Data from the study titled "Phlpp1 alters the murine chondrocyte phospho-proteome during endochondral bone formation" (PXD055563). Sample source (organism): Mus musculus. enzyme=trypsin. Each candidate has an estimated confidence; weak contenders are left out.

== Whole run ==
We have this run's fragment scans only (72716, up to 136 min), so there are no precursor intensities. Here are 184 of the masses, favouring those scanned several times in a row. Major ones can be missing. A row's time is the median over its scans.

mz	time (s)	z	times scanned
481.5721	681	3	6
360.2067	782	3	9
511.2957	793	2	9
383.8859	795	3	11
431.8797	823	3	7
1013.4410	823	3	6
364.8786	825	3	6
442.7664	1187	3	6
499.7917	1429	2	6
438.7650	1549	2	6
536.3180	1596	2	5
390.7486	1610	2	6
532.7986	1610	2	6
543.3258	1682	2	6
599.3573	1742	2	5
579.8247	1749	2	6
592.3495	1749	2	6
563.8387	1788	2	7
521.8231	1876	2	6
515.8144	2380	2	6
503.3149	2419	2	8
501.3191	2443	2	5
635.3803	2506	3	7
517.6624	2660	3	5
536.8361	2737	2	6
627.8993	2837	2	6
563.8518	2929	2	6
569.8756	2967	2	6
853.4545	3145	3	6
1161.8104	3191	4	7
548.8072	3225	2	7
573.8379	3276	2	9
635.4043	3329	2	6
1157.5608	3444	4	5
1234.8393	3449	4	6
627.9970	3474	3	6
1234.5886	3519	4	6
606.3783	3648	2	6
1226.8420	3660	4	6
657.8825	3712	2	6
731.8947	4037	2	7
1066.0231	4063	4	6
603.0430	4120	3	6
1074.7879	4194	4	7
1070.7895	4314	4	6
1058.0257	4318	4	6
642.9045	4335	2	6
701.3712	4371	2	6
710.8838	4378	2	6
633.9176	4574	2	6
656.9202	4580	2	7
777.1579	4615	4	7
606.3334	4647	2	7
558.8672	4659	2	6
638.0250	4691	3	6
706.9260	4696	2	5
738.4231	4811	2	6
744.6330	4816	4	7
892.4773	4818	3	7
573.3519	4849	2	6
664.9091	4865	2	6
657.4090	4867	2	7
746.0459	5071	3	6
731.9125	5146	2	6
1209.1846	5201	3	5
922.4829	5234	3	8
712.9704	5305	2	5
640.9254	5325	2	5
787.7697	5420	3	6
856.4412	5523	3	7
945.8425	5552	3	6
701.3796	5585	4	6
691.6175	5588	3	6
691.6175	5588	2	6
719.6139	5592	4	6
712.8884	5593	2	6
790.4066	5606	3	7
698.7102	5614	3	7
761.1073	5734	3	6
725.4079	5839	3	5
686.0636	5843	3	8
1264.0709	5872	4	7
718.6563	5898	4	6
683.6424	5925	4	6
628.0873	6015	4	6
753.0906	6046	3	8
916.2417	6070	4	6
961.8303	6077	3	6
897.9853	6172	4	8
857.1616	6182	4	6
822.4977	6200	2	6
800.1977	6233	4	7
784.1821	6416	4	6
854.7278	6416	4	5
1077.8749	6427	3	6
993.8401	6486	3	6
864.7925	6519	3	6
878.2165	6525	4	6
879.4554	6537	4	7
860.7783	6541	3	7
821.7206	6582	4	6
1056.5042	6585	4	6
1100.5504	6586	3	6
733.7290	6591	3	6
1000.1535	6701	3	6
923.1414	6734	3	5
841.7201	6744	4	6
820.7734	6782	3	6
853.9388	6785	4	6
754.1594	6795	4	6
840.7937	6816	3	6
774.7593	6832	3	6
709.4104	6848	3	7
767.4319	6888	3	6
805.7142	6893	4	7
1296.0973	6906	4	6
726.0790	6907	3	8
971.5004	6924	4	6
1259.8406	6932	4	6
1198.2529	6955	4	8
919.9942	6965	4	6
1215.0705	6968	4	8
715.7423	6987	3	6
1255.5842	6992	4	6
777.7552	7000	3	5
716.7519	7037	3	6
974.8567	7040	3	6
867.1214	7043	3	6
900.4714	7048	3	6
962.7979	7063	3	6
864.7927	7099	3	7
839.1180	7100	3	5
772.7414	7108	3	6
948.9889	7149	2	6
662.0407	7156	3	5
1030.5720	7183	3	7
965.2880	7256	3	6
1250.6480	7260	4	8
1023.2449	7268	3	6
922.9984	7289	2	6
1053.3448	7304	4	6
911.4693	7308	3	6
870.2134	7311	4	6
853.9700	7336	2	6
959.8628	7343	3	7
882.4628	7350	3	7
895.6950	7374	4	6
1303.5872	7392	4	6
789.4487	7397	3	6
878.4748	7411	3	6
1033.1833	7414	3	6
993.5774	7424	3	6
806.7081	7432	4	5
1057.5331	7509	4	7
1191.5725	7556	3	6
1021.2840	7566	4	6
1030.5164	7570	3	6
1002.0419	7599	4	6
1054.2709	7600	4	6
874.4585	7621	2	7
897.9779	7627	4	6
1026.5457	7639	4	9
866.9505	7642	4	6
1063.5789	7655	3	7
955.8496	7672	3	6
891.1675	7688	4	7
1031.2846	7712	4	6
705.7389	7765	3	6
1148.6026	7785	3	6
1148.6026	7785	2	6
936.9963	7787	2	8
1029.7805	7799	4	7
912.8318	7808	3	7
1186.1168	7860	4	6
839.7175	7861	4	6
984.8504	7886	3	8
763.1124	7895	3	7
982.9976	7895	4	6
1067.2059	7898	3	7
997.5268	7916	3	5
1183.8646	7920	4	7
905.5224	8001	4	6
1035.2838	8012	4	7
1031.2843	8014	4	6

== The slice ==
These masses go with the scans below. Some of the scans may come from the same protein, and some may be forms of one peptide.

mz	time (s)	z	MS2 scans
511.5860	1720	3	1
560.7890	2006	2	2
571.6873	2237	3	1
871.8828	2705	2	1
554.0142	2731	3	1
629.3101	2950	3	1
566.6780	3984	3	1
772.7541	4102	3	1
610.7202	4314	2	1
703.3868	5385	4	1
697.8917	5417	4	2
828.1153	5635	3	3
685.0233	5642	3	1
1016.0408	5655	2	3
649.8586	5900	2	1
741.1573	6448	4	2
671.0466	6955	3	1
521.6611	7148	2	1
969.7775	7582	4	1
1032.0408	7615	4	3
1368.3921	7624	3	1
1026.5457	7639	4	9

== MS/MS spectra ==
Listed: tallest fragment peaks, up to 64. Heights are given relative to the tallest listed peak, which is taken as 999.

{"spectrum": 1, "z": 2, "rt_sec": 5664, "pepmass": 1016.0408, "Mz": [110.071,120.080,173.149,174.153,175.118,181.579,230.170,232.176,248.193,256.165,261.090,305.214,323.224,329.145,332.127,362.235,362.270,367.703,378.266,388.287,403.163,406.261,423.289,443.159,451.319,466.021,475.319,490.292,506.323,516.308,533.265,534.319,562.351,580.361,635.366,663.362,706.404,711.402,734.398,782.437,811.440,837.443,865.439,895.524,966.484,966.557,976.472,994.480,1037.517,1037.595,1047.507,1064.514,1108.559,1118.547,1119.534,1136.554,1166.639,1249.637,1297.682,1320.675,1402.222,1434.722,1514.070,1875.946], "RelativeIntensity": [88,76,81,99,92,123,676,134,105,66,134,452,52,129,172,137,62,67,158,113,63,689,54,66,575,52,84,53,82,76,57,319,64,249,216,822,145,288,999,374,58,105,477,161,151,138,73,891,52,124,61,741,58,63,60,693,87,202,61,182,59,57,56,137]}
Match: [TMTpro]-TQEAMEAALAMEK[TMTpro]
Confidence in the match: confident, 99%
Peak identities: 256.165 (int. AAL), 261.090 (int. ME), 305.214 (whole tag), 329.145 (int. QEA), 332.127 (int. EAM), 378.266 (a1), 403.163 (int. AMEA), 406.261 (b1), 451.319 (y1), 506.323 (a2), 516.308 (b2-H2O), 534.319 (b2), 562.351 (y2-H2O), 580.361 (y2), 635.366 (a3), 663.362 (b3), 706.404 (a4), 711.402 (y3), 734.398 (b4), 782.437 (y4), 837.443 (a5), 865.439 (b5), 895.524 (y5), 966.484 (a6), 966.557 (y6), 976.472 (b6-H2O), 994.480 (b6), 1037.595 (y7), 1047.507 (b7-H2O), 1108.559 (a8), 1118.547 (b8-H2O), 1119.534 (b8-NH3), 1136.554 (b8), 1166.639 (y8), 1249.637 (b9), 1297.682 (y9), 1320.675 (b10)

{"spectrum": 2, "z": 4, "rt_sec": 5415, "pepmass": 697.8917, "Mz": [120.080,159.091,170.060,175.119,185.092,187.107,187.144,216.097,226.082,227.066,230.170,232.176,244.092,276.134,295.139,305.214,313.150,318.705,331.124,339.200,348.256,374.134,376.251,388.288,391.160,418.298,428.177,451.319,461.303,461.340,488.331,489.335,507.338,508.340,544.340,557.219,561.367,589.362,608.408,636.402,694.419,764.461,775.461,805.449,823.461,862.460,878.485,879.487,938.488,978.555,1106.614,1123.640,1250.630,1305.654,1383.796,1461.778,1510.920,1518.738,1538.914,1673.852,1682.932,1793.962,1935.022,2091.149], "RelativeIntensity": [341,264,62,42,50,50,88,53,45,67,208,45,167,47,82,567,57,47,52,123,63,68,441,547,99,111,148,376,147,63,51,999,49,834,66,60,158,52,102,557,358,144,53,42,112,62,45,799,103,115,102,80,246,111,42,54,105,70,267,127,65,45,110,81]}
Match: [TMTpro]-ALFQDVQK[TMTpro]PSQDEWGK[TMTpro]
Confidence in the match: confident, 99%
Peak identities: 120.080 (Imm-F), 159.091 (Imm-W), 185.092 (int. PS), 216.097 (int. SQ), 244.092 (int. QD), 276.134 (int. FQ), 295.139 (int. PSQ-H2O), 305.214 (whole tag), 313.150 (int. PSQ), 331.124 (int. SQD), 339.200 (y3-NH3++), 348.256 (a1), 376.251 (b1), 391.160 (int. FQD), 428.177 (int. PSQD), 451.319 (y1), 461.340 (a2), 489.335 (b2), 508.340 (y2), 557.219 (int. PSQDE), 561.367 (int. QK[TMTpro]), 608.408 (a3), 636.402 (b3), 694.419 (y3), 764.461 (b4), 775.461 (int. DVQK[TMTpro]), 805.449 (y4-H2O), 823.461 (y4), 862.460 (b5-NH3), 879.487 (b5), 938.488 (y5), 978.555 (b6), 1106.614 (b7), 1250.630 (y8), 1510.920 (a8), 1538.914 (b8), 1682.932 (y9), 1793.962 (y10-NH3)

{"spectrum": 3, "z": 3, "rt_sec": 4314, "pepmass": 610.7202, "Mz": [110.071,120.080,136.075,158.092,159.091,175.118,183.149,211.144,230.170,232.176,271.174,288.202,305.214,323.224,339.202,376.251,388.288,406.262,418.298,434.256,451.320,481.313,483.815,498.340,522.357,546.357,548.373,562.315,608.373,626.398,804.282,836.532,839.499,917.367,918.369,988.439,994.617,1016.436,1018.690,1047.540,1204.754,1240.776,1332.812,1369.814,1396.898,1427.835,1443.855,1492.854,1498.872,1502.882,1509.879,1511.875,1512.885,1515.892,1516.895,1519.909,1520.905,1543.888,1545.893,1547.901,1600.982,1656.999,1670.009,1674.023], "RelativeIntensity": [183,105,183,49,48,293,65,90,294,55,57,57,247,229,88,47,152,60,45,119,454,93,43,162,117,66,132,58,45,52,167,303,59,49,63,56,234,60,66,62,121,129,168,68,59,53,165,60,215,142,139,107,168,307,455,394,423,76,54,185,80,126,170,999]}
Match: [TMTpro]-EQK[TMTpro]PLQPLLR
Confidence in the match: confident, 99%
Peak identities: 158.092 (y1-NH3), 175.118 (y1), 271.174 (y2-NH3), 288.202 (y2), 305.214 (whole tag), 406.262 (a1), 434.256 (b1), 481.313 (y4-NH3), 498.340 (y4), 562.315 (b2), 626.398 (y5), 836.532 (y7), 994.617 (b3), 1204.754 (b5), 1332.812 (b6), 1396.898 (y9)

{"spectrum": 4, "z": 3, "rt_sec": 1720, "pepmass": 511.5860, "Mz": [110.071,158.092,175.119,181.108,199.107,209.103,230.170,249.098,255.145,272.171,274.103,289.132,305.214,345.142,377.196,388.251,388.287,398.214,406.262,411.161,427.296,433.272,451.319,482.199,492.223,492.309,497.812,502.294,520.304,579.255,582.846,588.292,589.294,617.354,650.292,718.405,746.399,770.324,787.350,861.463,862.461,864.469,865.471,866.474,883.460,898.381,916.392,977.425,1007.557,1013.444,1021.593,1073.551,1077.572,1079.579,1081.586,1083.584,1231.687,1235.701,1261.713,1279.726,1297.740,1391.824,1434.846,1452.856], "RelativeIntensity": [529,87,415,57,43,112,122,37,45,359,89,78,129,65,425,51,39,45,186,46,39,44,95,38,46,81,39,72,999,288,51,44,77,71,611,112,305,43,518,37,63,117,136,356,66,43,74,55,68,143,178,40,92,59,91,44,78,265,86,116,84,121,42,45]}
Match: [TMTpro]-TNPEHASDAMR
Confidence in the match: confident, 99%
Peak identities: 110.071 (Imm-H), 158.092 (y1-NH3), 175.119 (y1), 181.108 (int. HA-CO), 209.103 (int. HA), 274.103 (int. ASD), 289.132 (y2-NH3), 305.214 (whole tag), 345.142 (int. ASDA), 377.196 (y3), 406.262 (b1), 411.161 (int. HASD), 492.223 (y4), 492.309 (a2), 502.294 (b2-H2O), 520.304 (b2), 579.255 (y5), 617.354 (b3), 650.292 (y6), 718.405 (a4), 746.399 (b4), 770.324 (y7-NH3), 787.350 (y7), 883.460 (b5), 898.381 (y8-H2O), 916.392 (y8), 1013.444 (y9)

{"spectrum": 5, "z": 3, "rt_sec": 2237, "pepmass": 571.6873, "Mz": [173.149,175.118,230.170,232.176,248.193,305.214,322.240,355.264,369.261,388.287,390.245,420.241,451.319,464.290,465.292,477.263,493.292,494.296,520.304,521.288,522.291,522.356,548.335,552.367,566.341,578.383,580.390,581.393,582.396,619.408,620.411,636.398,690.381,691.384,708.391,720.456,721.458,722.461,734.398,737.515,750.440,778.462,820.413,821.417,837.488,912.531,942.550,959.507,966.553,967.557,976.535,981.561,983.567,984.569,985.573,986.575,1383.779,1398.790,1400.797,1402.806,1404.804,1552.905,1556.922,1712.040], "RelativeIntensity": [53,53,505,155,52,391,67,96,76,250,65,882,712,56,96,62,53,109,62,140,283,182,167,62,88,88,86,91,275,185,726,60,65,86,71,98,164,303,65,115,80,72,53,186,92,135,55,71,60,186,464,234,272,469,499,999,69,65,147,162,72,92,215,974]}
Match: [TMTpro]-K[TMTpro]PENNAK[TMTpro]
Confidence in the match: probable, 90%
Peak identities: 305.214 (whole tag), 369.261 (b1++), 451.319 (y1), 522.356 (y2), 636.398 (y3), 737.515 (b1), 750.440 (y4), 959.507 (y6-NH3), 976.535 (y6)

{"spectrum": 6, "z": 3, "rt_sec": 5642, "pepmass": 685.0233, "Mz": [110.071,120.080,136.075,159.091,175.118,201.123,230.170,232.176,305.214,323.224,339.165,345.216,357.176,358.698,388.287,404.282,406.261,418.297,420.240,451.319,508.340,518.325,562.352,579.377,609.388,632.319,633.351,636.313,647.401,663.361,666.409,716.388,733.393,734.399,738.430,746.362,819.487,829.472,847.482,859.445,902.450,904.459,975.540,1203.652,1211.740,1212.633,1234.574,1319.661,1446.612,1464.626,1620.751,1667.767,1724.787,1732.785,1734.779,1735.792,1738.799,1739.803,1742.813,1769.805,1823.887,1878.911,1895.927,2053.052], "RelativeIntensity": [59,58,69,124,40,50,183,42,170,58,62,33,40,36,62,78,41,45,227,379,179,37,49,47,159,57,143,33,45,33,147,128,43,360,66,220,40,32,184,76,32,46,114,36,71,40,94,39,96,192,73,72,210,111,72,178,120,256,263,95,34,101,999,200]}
Match: [TMTpro]-TQEAMEAALAMEK[TMTpro] with a sodium ion in place of a proton (+21.982 Da) (unlocalised)
Confidence in the match: possible, 40%
Peak identities: 305.214 (whole tag), 406.261 (b1), 451.319 (y1), 562.352 (y2-H2O), 663.361 (b3), 716.388 (b4-H2O), 734.399 (b4), 1319.661 (y9), 2053.052 (p)

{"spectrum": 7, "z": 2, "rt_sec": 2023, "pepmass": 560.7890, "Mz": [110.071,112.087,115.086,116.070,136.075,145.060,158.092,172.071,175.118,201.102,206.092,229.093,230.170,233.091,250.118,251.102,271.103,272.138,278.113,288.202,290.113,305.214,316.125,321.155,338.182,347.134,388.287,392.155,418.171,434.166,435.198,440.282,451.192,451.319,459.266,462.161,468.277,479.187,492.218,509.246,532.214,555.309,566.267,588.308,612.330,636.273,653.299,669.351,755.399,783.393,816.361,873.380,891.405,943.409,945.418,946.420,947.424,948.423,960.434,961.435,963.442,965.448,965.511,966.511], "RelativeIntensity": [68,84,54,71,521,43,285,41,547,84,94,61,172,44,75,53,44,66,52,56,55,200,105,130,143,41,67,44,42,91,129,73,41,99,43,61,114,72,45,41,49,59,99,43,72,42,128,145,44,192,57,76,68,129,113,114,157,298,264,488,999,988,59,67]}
Match: [TMTpro]-YSGGNYR
Confidence in the match: confident, 99%
Peak identities: 112.087 (Imm-R-NH3), 136.075 (Imm-Y), 158.092 (y1-NH3), 175.118 (y1), 229.093 (int. GGN), 305.214 (whole tag), 316.125 (int. SGGN), 321.155 (y2-NH3), 338.182 (y2), 392.155 (int. GGNY), 435.198 (y3-NH3), 440.282 (a1), 468.277 (b1), 492.218 (y4-NH3), 509.246 (y4), 555.309 (b2), 566.267 (y5), 612.330 (b3), 636.273 (y6-NH3), 653.299 (y6), 669.351 (b4), 755.399 (a5), 783.393 (b5)

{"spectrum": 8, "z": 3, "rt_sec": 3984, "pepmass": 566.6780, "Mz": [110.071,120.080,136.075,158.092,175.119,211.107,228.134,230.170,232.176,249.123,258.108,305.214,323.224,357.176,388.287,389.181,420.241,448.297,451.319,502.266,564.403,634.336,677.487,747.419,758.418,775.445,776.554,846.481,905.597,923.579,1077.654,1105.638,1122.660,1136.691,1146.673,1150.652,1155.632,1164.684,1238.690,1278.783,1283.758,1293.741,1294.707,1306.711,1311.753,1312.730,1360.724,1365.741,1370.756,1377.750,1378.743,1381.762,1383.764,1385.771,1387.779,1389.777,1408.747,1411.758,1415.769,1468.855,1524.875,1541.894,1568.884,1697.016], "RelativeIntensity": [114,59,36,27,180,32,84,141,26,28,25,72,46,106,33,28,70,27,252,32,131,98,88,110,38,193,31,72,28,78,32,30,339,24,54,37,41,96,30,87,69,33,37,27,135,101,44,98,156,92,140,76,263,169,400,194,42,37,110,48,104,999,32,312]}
Match: [TMTpro]-DK[TMTpro]APGSFIVR
Confidence in the match: confident, 99%
Peak identities: 120.080 (Imm-F), 158.092 (y1-NH3), 175.119 (y1), 305.214 (whole tag), 420.241 (b1), 758.418 (y7-NH3), 775.445 (y7), 846.481 (y8), 923.579 (b3), 1077.654 (b5), 1136.691 (a6), 1146.673 (b6-H2O), 1164.684 (b6), 1278.783 (y9), 1283.758 (a7), 1293.741 (b7-H2O), 1311.753 (b7)

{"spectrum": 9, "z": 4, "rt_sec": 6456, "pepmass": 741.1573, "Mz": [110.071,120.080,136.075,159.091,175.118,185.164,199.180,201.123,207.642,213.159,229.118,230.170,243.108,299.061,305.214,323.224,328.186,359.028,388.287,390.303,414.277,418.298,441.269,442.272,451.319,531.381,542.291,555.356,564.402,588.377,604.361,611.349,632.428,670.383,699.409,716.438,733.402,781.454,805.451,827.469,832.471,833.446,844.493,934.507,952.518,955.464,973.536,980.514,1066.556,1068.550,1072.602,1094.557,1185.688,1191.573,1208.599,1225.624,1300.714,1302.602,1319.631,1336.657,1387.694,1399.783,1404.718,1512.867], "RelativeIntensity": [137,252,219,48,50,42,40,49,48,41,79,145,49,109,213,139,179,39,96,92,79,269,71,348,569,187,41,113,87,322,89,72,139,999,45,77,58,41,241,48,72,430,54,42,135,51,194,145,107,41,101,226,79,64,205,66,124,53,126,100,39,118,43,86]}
Match: [TMTpro]-HIDYFNNQIIVDLVEQQHK[TMTpro]
Confidence in the match: confident, 99%
Peak identities: 110.071 (Imm-H), 120.080 (Imm-F), 136.075 (Imm-Y), 185.164 (int. IV-CO), 201.123 (int. ID-CO), 213.159 (int. IV), 229.118 (int. ID), 243.108 (int. NQ), 305.214 (whole tag), 328.186 (int. IVD), 414.277 (a1), 441.269 (int. IIVD), 442.272 (b1), 451.319 (y1), 555.356 (b2), 588.377 (y2), 670.383 (b3), 699.409 (y3-NH3), 716.438 (y3), 805.451 (a4), 827.469 (y4-NH3), 833.446 (b4), 844.493 (y4), 952.518 (a5), 973.536 (y5), 980.514 (b5), 1066.556 (a6), 1072.602 (y6), 1094.557 (b6), 1185.688 (y7), 1191.573 (b7-NH3), 1208.599 (b7), 1300.714 (y8), 1319.631 (b8-NH3), 1336.657 (b8), 1399.783 (y9), 1512.867 (y10)

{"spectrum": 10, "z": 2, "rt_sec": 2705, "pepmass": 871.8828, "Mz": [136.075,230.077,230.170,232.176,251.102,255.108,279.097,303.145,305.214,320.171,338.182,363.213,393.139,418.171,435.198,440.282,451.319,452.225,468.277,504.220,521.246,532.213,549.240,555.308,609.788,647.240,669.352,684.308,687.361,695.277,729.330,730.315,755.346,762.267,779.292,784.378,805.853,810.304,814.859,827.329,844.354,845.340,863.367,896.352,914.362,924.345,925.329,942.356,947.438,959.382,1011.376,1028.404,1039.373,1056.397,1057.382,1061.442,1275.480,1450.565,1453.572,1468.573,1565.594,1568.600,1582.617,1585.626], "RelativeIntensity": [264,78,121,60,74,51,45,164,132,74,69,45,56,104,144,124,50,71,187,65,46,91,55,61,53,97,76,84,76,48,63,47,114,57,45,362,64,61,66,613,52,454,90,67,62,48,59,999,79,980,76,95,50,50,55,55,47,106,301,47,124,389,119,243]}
Against scan 7, the neutral mass is about 622.19 Da heavier. Recurring here: scan 7's b1, b2 and b4. Moved by the same mass: scan 7's y6 to 1275.480 (y11 here).
Match: [TMTpro]-YSGGN[Deamidated]YRDNYDN
Confidence in the match: confident, 99%
Peak identities: 136.075 (Imm-Y), 230.077 (y2-H2O), 251.102 (int. N[Deamidated]Y-CO), 279.097 (int. N[Deamidated]Y), 305.214 (whole tag), 320.171 (int. YR), 393.139 (y3-H2O), 435.198 (int. N[Deamidated]YR), 440.282 (a1), 468.277 (b1), 549.240 (int. YRDN), 555.308 (b2), 609.788 (b8++), 669.352 (b4), 779.292 (y6-NH3), 784.378 (b5), 805.853 (b11++), 863.367 (p-NH3++), 942.356 (y7-NH3), 947.438 (b6), 959.382 (y7), 1056.397 (y8-H2O), 1057.382 (y8-NH3), 1275.480 (y11)

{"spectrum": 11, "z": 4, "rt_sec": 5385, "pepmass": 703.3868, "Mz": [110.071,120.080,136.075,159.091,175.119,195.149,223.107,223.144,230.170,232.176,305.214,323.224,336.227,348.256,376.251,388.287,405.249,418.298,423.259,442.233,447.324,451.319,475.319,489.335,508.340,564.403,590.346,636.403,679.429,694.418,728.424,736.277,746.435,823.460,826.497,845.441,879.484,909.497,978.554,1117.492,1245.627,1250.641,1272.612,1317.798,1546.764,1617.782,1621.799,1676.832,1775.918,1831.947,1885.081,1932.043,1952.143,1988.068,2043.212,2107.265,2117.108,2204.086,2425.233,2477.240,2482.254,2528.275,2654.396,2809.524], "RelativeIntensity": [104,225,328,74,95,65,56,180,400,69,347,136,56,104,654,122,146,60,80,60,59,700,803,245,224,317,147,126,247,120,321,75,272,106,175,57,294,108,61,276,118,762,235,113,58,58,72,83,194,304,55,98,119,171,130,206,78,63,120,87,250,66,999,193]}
Compared with scan 2, this peptide measures about 21.98 Da heavier. The peaks in common include scan 2's b2, b3, b5, b6, y1, y2, y3 and y4. Shifted by that mass: scan 2's y8 to 1272.612.
Match: [TMTpro]-ALFQDVQK[TMTpro]PSQDEWGK[TMTpro] and a sodium ion in place of a proton (+21.982 Da), position not fixed by the fragments
Confidence in the match: probable, 90%
Peak identities: 120.080 (Imm-F), 159.091 (Imm-W), 305.214 (whole tag), 348.256 (a1), 376.251 (b1), 451.319 (y1), 489.335 (b2), 508.340 (y2), 636.403 (b3), 694.418 (y3), 823.460 (y4), 879.484 (b5), 978.554 (b6), 1272.612 (y8), 1932.043 (y11), 1988.068 (b12), 2117.108 (b13)

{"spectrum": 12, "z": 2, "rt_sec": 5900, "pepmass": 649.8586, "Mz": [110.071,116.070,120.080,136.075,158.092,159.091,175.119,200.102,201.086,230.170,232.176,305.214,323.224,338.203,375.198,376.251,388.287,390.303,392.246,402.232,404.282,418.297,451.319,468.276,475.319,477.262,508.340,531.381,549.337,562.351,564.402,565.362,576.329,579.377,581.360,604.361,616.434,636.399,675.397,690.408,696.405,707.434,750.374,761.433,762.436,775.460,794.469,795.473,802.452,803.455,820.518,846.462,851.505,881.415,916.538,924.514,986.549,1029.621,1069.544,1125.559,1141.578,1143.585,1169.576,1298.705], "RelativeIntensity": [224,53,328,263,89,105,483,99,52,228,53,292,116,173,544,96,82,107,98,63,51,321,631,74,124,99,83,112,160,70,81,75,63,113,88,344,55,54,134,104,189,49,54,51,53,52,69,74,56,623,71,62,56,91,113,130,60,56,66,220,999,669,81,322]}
Match: [TMTpro]-LMFLDAER
Confidence in the match: confident, 99%
Peak identities: 120.080 (Imm-F), 158.092 (y1-NH3), 175.119 (y1), 305.214 (whole tag), 375.198 (y3), 390.303 (a1), 418.297 (b1), 549.337 (b2), 696.405 (b3), 750.374 (y6), 881.415 (y7), 924.514 (b5), 1298.705 (p)

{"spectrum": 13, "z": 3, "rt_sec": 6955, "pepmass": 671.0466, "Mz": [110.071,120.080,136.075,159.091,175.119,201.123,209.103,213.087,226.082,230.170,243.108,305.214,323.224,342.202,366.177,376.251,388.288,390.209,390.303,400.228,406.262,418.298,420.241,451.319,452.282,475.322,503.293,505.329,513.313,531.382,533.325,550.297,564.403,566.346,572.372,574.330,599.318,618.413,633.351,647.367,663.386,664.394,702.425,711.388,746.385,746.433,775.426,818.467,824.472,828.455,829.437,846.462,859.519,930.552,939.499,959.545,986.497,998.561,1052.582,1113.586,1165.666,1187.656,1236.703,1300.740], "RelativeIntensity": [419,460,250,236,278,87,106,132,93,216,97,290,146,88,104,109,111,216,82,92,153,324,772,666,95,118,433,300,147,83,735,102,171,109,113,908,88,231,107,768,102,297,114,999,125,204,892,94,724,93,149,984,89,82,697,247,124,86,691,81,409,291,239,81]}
Match: [TMTpro]-N[Deamidated]LNQALLDLHALGSAR
Confidence in the match: confident, 99%
Peak identities: 110.071 (Imm-H), 175.119 (y1), 209.103 (int. HA), 243.108 (int. NQ), 305.214 (whole tag), 342.202 (int. LLD), 366.177 (int. DLH), 390.209 (y4), 420.241 (b1), 503.293 (y5), 505.329 (a2), 533.325 (b2), 574.330 (y6), 647.367 (b3), 711.388 (y7), 775.426 (b4), 818.467 (a5), 824.472 (y8), 828.455 (b5-H2O), 829.437 (b5-NH3), 846.462 (b5), 939.499 (y9), 959.545 (b6), 1052.582 (y10), 1165.666 (y11), 1187.656 (b8), 1236.703 (y12), 1300.740 (b9)

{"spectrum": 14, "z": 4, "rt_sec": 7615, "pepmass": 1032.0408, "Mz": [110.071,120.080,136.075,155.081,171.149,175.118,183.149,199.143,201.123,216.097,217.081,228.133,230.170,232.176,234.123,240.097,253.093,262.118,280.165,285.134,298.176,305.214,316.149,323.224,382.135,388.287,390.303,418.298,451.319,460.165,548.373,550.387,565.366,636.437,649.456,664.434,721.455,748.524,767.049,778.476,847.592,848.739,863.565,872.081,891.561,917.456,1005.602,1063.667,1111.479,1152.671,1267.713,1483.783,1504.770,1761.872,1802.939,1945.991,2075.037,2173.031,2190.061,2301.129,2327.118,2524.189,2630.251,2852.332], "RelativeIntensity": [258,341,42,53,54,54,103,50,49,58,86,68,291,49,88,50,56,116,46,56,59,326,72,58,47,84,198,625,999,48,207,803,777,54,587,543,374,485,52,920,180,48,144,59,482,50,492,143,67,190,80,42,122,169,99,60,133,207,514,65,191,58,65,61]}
Match: [TMTpro]-LFVGGLNFNTDEQALEDHFSSFGPISEVVVVK[TMTpro] plus a sodium ion in place of a proton (+21.982 Da), site not determined
Confidence in the match: probable, 90%
Peak identities: 110.071 (Imm-H), 120.080 (Imm-F), 155.081 (int. GP), 171.149 (int. VV-CO), 199.143 (int. VV), 201.123 (int. IS), 216.097 (int. NT), 217.081 (int. SE), 228.133 (int. LN), 234.123 (int. NF-CO), 253.093 (int. DH), 262.118 (int. NF), 280.165 (int. PIS-H2O), 285.134 (int. HF), 298.176 (int. PIS), 305.214 (whole tag), 316.149 (int. SEV), 382.135 (int. EDH), 390.303 (a1), 418.298 (b1), 451.319 (y1), 550.387 (y2), 565.366 (b2), 636.437 (a3), 649.456 (y3), 664.434 (b3), 721.455 (b4), 748.524 (y4), 778.476 (b5), 847.592 (y5), 863.565 (a6), 891.561 (b6), 1005.602 (b7), 1063.667 (y7), 1152.671 (b8), 1504.770 (b11), 1761.872 (b13), 1945.991 (b15), 2075.037 (b16), 2173.031 (b17-NH3), 2190.061 (b17), 2327.118 (b18), 2630.251 (b21-H2O), 2852.332 (b23)

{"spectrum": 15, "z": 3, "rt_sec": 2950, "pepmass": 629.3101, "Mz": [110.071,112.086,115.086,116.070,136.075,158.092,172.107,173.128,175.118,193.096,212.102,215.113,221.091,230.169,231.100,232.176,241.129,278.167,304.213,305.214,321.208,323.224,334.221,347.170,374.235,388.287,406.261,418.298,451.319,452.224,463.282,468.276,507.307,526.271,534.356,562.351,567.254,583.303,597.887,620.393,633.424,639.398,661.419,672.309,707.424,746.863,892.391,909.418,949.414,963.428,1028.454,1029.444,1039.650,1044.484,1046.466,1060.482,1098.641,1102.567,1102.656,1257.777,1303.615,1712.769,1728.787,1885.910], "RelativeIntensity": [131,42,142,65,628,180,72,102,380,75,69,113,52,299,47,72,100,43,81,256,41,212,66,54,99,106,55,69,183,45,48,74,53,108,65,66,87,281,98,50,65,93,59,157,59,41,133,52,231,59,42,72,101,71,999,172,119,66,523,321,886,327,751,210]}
Match: [TMTpro]-YDSR[Methyl]PGGYGYGYGR
Confidence in the match: probable, 90%
Peak identities: 112.086 (Imm-R-NH3), 136.075 (Imm-Y), 158.092 (y1-NH3), 175.118 (y1), 193.096 (int. GY-CO), 212.102 (int. PGG), 215.113 (y2-NH3), 221.091 (int. GY), 305.214 (whole tag), 452.224 (y4), 468.276 (b1), 583.303 (b2), 672.309 (y6), 892.391 (y8), 949.414 (y9), 1029.444 (y10-NH3), 1046.466 (y10), 1303.615 (y12), 1885.910 (p)

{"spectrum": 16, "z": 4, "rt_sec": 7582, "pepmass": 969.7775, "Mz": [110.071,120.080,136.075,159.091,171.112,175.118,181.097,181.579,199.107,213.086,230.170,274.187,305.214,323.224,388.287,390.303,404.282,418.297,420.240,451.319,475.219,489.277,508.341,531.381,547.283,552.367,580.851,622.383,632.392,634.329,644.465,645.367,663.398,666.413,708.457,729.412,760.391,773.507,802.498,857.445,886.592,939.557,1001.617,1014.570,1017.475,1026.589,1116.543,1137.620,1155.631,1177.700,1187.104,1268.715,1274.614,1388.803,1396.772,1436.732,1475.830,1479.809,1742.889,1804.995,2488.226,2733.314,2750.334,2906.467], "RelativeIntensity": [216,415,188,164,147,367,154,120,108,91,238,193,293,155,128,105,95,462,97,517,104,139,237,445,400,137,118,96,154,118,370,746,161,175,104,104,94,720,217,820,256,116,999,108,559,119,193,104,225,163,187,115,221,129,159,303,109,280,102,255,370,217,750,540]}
Match: [TMTpro]-LILELDPTFEPIPTHLNALGISAVC[Carbamidomethyl]PDGVGSGLR
Confidence in the match: probable, 90%
Peak identities: 110.071 (Imm-H), 120.080 (Imm-F), 171.112 (int. LG), 175.118 (y1), 181.097 (int. PT-H2O), 199.107 (int. PT), 213.086 (int. DP), 305.214 (whole tag), 390.303 (a1), 418.297 (b1), 475.219 (int. PTFE), 489.277 (y5), 531.381 (b2), 634.329 (int. PTHLNA), 644.465 (b3), 645.367 (y7), 760.391 (y8), 773.507 (b4), 857.445 (y9), 886.592 (b5), 1001.617 (b6), 1017.475 (y10), 1116.543 (y11), 1274.614 (y13), 1475.830 (b10), 1742.889 (y18)

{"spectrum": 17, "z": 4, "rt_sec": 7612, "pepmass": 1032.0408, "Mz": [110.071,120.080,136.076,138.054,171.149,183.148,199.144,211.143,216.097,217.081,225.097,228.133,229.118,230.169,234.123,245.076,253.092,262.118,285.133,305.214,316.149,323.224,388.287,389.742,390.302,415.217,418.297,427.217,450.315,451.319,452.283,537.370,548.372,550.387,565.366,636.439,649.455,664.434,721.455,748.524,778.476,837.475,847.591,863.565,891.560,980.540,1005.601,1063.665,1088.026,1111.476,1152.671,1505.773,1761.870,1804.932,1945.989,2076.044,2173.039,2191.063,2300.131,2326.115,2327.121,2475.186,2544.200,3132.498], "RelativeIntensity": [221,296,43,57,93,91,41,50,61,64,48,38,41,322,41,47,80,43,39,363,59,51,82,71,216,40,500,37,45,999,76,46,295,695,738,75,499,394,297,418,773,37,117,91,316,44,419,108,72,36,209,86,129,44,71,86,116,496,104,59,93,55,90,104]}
Same precursor as scan 14 and at about the same time. Recurring here: that scan's b15, b18, y1, y2, y3, y4, y5 and y7.
Match: [TMTpro]-LFVGGLNFNTDEQALEDHFSSFGPISEVVVVK[TMTpro] + a sodium ion in place of a proton (+21.982 Da) (site open)
Confidence in the match: probable, 90%
Peak identities: 110.071 (Imm-H), 120.080 (Imm-F), 171.149 (int. VV-CO), 183.148 (int. PI-CO), 199.144 (int. VV), 211.143 (int. PI), 216.097 (int. NT), 217.081 (int. SE), 225.097 (int. DH-CO), 228.133 (int. LN), 229.118 (int. EV), 234.123 (int. NF-CO), 245.076 (int. ED), 253.092 (int. DH), 262.118 (int. NF), 285.133 (int. HF), 305.214 (whole tag), 316.149 (int. SEV), 390.302 (a1), 415.217 (int. SEVV), 418.297 (b1), 427.217 (int. PISE), 451.319 (y1), 537.370 (a2), 550.387 (y2), 565.366 (b2), 636.439 (a3), 649.455 (y3), 664.434 (b3), 721.455 (b4), 748.524 (y4), 778.476 (b5), 847.591 (y5), 863.565 (a6), 891.560 (b6), 1005.601 (b7), 1063.665 (y7), 1152.671 (b8), 1761.870 (b13), 1945.989 (b15), 2173.039 (b17-NH3), 2327.121 (b18), 2544.200 (b20-NH3), 3132.498 (b26-NH3)

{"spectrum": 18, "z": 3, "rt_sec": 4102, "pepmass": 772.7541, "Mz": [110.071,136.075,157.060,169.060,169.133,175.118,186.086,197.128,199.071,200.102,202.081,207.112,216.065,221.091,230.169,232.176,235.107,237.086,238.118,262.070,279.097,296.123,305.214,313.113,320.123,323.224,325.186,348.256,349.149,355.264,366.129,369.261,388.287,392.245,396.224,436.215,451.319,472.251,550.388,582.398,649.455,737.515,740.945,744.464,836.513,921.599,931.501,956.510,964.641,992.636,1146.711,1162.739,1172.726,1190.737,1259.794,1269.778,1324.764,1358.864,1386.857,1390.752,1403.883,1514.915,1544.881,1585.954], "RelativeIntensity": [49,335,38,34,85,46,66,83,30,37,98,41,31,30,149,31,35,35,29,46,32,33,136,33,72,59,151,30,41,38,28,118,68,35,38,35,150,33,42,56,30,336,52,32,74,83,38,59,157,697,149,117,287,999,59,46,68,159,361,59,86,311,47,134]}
Match: [TMTpro]-K[TMTpro]PSAPTPVQAYGQSNY
Confidence in the match: confident, 99%
Peak identities: 136.075 (Imm-Y), 169.133 (int. PV-CO), 186.086 (int. GQ), 197.128 (int. PV), 200.102 (int. QA), 202.081 (int. SN), 207.112 (int. AY-CO), 221.091 (int. YG), 235.107 (int. AY), 279.097 (y2-NH3), 296.123 (y2), 305.214 (whole tag), 325.186 (int. PVQ), 349.149 (int. YGQ), 366.129 (y3-NH3), 369.261 (b1++), 396.224 (int. PVQA), 737.515 (b1), 921.599 (b3), 964.641 (a4), 992.636 (b4), 1162.739 (a6), 1172.726 (b6-H2O), 1190.737 (b6), 1269.778 (b7-H2O), 1358.864 (a8), 1386.857 (b8), 1514.915 (b9), 1585.954 (b10)

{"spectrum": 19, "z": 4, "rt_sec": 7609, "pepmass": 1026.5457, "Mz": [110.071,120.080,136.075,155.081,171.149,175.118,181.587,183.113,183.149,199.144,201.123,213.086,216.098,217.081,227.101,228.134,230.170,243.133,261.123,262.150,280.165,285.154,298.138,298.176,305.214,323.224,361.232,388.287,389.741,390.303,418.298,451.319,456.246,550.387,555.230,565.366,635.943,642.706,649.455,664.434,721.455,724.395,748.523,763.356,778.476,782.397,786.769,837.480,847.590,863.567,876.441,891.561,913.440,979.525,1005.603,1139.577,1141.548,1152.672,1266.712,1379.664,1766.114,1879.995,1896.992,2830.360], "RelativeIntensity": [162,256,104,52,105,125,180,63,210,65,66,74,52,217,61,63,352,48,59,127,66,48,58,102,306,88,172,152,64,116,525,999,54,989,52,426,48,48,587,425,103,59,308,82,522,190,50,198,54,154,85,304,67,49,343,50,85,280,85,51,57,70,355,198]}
Against scan 14, this peptide measures about 21.98 Da lighter. Recurring here: scan 14's b6, b7, b8, y1, y2, y3, y4 and y5. Moved by the same mass: scan 14's b23 to 2830.360.
Match: [TMTpro]-LFVGGLNFNTDEQALEDHFSSFGPISEVVVVK[TMTpro]
Confidence in the match: probable, 90%
Peak identities: 110.071 (Imm-H), 120.080 (Imm-F), 155.081 (int. GP), 171.149 (int. VV-CO), 183.113 (int. IS-H2O), 199.144 (int. VV), 201.123 (int. IS), 216.098 (int. NT), 217.081 (int. TD), 228.134 (int. LN), 243.133 (int. LE), 280.165 (int. PIS-H2O), 285.154 (int. GLN), 298.176 (int. PIS), 305.214 (whole tag), 390.303 (a1), 418.298 (b1), 451.319 (y1), 550.387 (y2), 565.366 (b2), 649.455 (y3), 664.434 (b3), 721.455 (b4), 748.523 (y4), 778.476 (b5), 847.590 (y5), 863.567 (a6), 891.561 (b6), 1005.603 (b7), 1152.672 (b8), 1266.712 (b9), 2830.360 (b23)
Further peaks fit a co-eluting peptide: [TMTpro]-GTFGDMLDTPDPYVELFISTTPDSR (3+, m/z 1026.84): 175.118 (y1), 262.150 (y2), 763.356 (y7), 782.397 (b5), 876.441 (y8), 913.440 (b6), 1141.548 (b8)

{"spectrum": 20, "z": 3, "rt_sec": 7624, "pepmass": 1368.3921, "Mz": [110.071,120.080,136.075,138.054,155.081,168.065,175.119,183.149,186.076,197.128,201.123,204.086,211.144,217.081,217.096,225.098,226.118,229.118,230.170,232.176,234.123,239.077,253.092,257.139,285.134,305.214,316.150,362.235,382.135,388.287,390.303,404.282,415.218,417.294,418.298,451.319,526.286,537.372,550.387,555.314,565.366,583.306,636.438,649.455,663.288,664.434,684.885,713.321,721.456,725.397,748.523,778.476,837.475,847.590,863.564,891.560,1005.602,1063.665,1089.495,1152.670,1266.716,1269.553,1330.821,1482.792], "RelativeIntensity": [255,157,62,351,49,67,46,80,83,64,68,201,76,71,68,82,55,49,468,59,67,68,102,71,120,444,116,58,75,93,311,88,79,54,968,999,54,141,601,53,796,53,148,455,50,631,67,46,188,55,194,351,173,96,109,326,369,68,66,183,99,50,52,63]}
The same neutral mass as scan 19, in a different charge state and at about the same time. The peaks in common include scan 19's b7, b8, b9, y1, y2, y3, y4 and y5.
Match: [TMTpro]-LFVGGLNFNTDEQALEDHFSSFGPISEVVVVK[TMTpro]
Confidence in the match: confident, 99%
Peak identities: 110.071 (Imm-H), 120.080 (Imm-F), 155.081 (int. GP), 183.149 (int. PI-CO), 201.123 (int. IS), 211.144 (int. PI), 217.081 (int. TD), 225.098 (int. DH-CO), 229.118 (int. EV), 253.092 (int. DH), 257.139 (int. HF-CO), 285.134 (int. HF), 305.214 (whole tag), 316.150 (int. SEV), 382.135 (int. EDH), 390.303 (a1), 415.218 (int. SEVV), 418.298 (b1), 451.319 (y1), 526.286 (int. PISEV), 537.372 (a2), 550.387 (y2), 565.366 (b2), 636.438 (a3), 649.455 (y3), 664.434 (b3), 721.456 (b4), 748.523 (y4), 778.476 (b5), 847.590 (y5), 863.564 (a6), 891.560 (b6), 1005.602 (b7), 1063.665 (y7), 1152.670 (b8), 1266.716 (b9), 1330.821 (y10), 1482.792 (b11)

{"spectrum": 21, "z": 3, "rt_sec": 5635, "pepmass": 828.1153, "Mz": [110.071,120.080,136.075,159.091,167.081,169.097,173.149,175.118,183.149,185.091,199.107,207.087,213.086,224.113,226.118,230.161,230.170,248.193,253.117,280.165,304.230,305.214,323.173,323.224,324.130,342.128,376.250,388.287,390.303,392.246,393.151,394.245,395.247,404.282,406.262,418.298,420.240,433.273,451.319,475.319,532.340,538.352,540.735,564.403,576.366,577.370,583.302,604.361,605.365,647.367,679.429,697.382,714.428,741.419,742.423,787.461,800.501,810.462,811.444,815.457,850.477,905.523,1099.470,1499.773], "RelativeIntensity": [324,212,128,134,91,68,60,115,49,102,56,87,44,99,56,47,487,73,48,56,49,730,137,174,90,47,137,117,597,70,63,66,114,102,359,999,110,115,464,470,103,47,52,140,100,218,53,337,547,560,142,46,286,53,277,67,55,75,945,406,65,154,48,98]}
Match: [TMTpro]-AGVDPAPSLGSFSSPEDIK[TMTpro]
Confidence in the match: confident, 99%
Peak identities: 120.080 (Imm-F), 305.214 (whole tag), 376.250 (b1), 433.273 (b2), 451.319 (y1), 532.340 (b3), 564.403 (y2), 647.367 (b4), 679.429 (y3), 787.461 (a6), 815.457 (b6), 905.523 (y5)

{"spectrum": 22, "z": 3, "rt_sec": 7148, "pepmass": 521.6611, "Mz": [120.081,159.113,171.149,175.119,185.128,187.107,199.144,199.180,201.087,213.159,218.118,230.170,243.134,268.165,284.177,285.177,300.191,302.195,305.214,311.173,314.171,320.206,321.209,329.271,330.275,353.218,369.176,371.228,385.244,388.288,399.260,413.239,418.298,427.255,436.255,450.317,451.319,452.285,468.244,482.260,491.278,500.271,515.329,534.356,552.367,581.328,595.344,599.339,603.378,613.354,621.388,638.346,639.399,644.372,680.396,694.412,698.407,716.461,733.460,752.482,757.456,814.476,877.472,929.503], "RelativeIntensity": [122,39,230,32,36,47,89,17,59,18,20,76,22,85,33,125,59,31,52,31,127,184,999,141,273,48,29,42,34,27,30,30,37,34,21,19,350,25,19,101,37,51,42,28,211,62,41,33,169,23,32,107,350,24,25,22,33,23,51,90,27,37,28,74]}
Match: VVSVIAELLSTK[TMTpro]
Confidence in the match: confident, 99%
Peak identities: 171.149 (a2), 199.144 (b2), 268.165 (b3-H2O), 300.191 (int. SVI), 305.214 (whole tag), 314.171 (int. IAE), 320.206 (y3++), 371.228 (int. SVIA), 385.244 (b4), 399.260 (int. VSVI), 413.239 (int. VIAE), 427.255 (int. IAEL), 451.319 (y1), 534.356 (y2-H2O), 552.367 (y2), 621.388 (y3-H2O), 639.399 (y3), 680.396 (b7-H2O), 698.407 (b7), 752.482 (y4)

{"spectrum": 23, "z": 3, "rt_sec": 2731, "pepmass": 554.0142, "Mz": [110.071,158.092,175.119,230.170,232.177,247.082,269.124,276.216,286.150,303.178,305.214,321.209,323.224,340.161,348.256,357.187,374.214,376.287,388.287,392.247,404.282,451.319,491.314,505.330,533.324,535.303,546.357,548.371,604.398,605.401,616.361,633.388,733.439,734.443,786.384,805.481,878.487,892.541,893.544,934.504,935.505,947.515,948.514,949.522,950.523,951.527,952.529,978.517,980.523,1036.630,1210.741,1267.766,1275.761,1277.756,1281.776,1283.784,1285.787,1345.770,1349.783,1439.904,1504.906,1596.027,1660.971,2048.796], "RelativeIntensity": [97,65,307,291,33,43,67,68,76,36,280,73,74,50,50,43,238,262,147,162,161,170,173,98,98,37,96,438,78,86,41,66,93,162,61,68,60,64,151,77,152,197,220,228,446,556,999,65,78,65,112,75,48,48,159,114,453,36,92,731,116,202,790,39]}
Match: unknown

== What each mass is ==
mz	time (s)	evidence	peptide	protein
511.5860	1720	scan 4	[TMTpro]-TNPEHASDAMR	Rbm3
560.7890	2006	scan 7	[TMTpro]-YSGGNYR	Rbm3
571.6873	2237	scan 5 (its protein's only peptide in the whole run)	[TMTpro]-K[TMTpro]PENNAK[TMTpro]	Cmtm6 (rests on one peptide)
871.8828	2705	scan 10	[TMTpro]-YSGGN[Deamidated]YRDNYDN	Rbm3
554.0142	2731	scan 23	unknown	-
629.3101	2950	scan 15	[TMTpro]-YDSR[Methyl]PGGYGYGYGR	Rbm3
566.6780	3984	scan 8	[TMTpro]-DK[TMTpro]APGSFIVR	Tns3
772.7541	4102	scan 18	[TMTpro]-K[TMTpro]PSAPTPVQAYGQSNY	Tns3
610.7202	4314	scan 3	[TMTpro]-EQK[TMTpro]PLQPLLR	Tns3
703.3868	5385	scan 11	[TMTpro]-ALFQDVQK[TMTpro]PSQDEWGK[TMTpro] with a sodium ion in place of a proton (+21.982 Da); the site is not settled	Ftl1
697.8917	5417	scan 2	[TMTpro]-ALFQDVQK[TMTpro]PSQDEWGK[TMTpro]	Ftl1
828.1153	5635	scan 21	[TMTpro]-AGVDPAPSLGSFSSPEDIK[TMTpro]	Tns3
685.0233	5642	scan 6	[TMTpro]-TQEAMEAALAMEK[TMTpro] and a sodium ion in place of a proton (+21.982 Da), position not fixed by the fragments (only a guess)	Ftl1, if the peptide is right
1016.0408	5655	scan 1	[TMTpro]-TQEAMEAALAMEK[TMTpro]	Ftl1
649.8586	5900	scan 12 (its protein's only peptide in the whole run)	[TMTpro]-LMFLDAER	Tmem63b (rests on one peptide)
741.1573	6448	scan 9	[TMTpro]-HIDYFNNQIIVDLVEQQHK[TMTpro]	Myo1d
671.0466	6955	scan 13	[TMTpro]-N[Deamidated]LNQALLDLHALGSAR	Ftl1
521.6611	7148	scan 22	VVSVIAELLSTK[TMTpro]	Myo1d
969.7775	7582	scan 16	[TMTpro]-LILELDPTFEPIPTHLNALGISAVC[Carbamidomethyl]PDGVGSGLR	Tns3
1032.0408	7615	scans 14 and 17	[TMTpro]-LFVGGLNFNTDEQALEDHFSSFGPISEVVVVK[TMTpro] + a sodium ion in place of a proton (+21.982 Da) (site open)	Rbm3
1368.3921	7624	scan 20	[TMTpro]-LFVGGLNFNTDEQALEDHFSSFGPISEVVVVK[TMTpro]	Rbm3
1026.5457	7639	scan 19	[TMTpro]-LFVGGLNFNTDEQALEDHFSSFGPISEVVVVK[TMTpro]	Rbm3

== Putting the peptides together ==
- Scans 1, 2, 11 and 13: 3 peptides of Ferritin light chain 1 (Ftl1, P29391). These scans cover residues 77-121 of its 183 residues. Scan 6 may belong here too.
- Scans 3, 8, 16, 18 and 21: 5 peptides of Tensin-3 (Tns3, Q5SSZ5). These scans cover residues 559-584, 705-738, 791-809 and 1183-1192 of its 1440 residues.
- Scans 4, 7, 10, 14, 15, 17, 19 and 20: 5 peptides of RNA-binding protein 3 (Rbm3, O89086). These scans cover residues 8-39, 55-65, 115-128 and 142-153 of its 153 residues.
- Scans 9 and 22: 2 peptides of Unconventional myosin-Id (Myo1d, Q5SYD0). These scans cover residues 296-307 and 432-450 of its 1006 residues.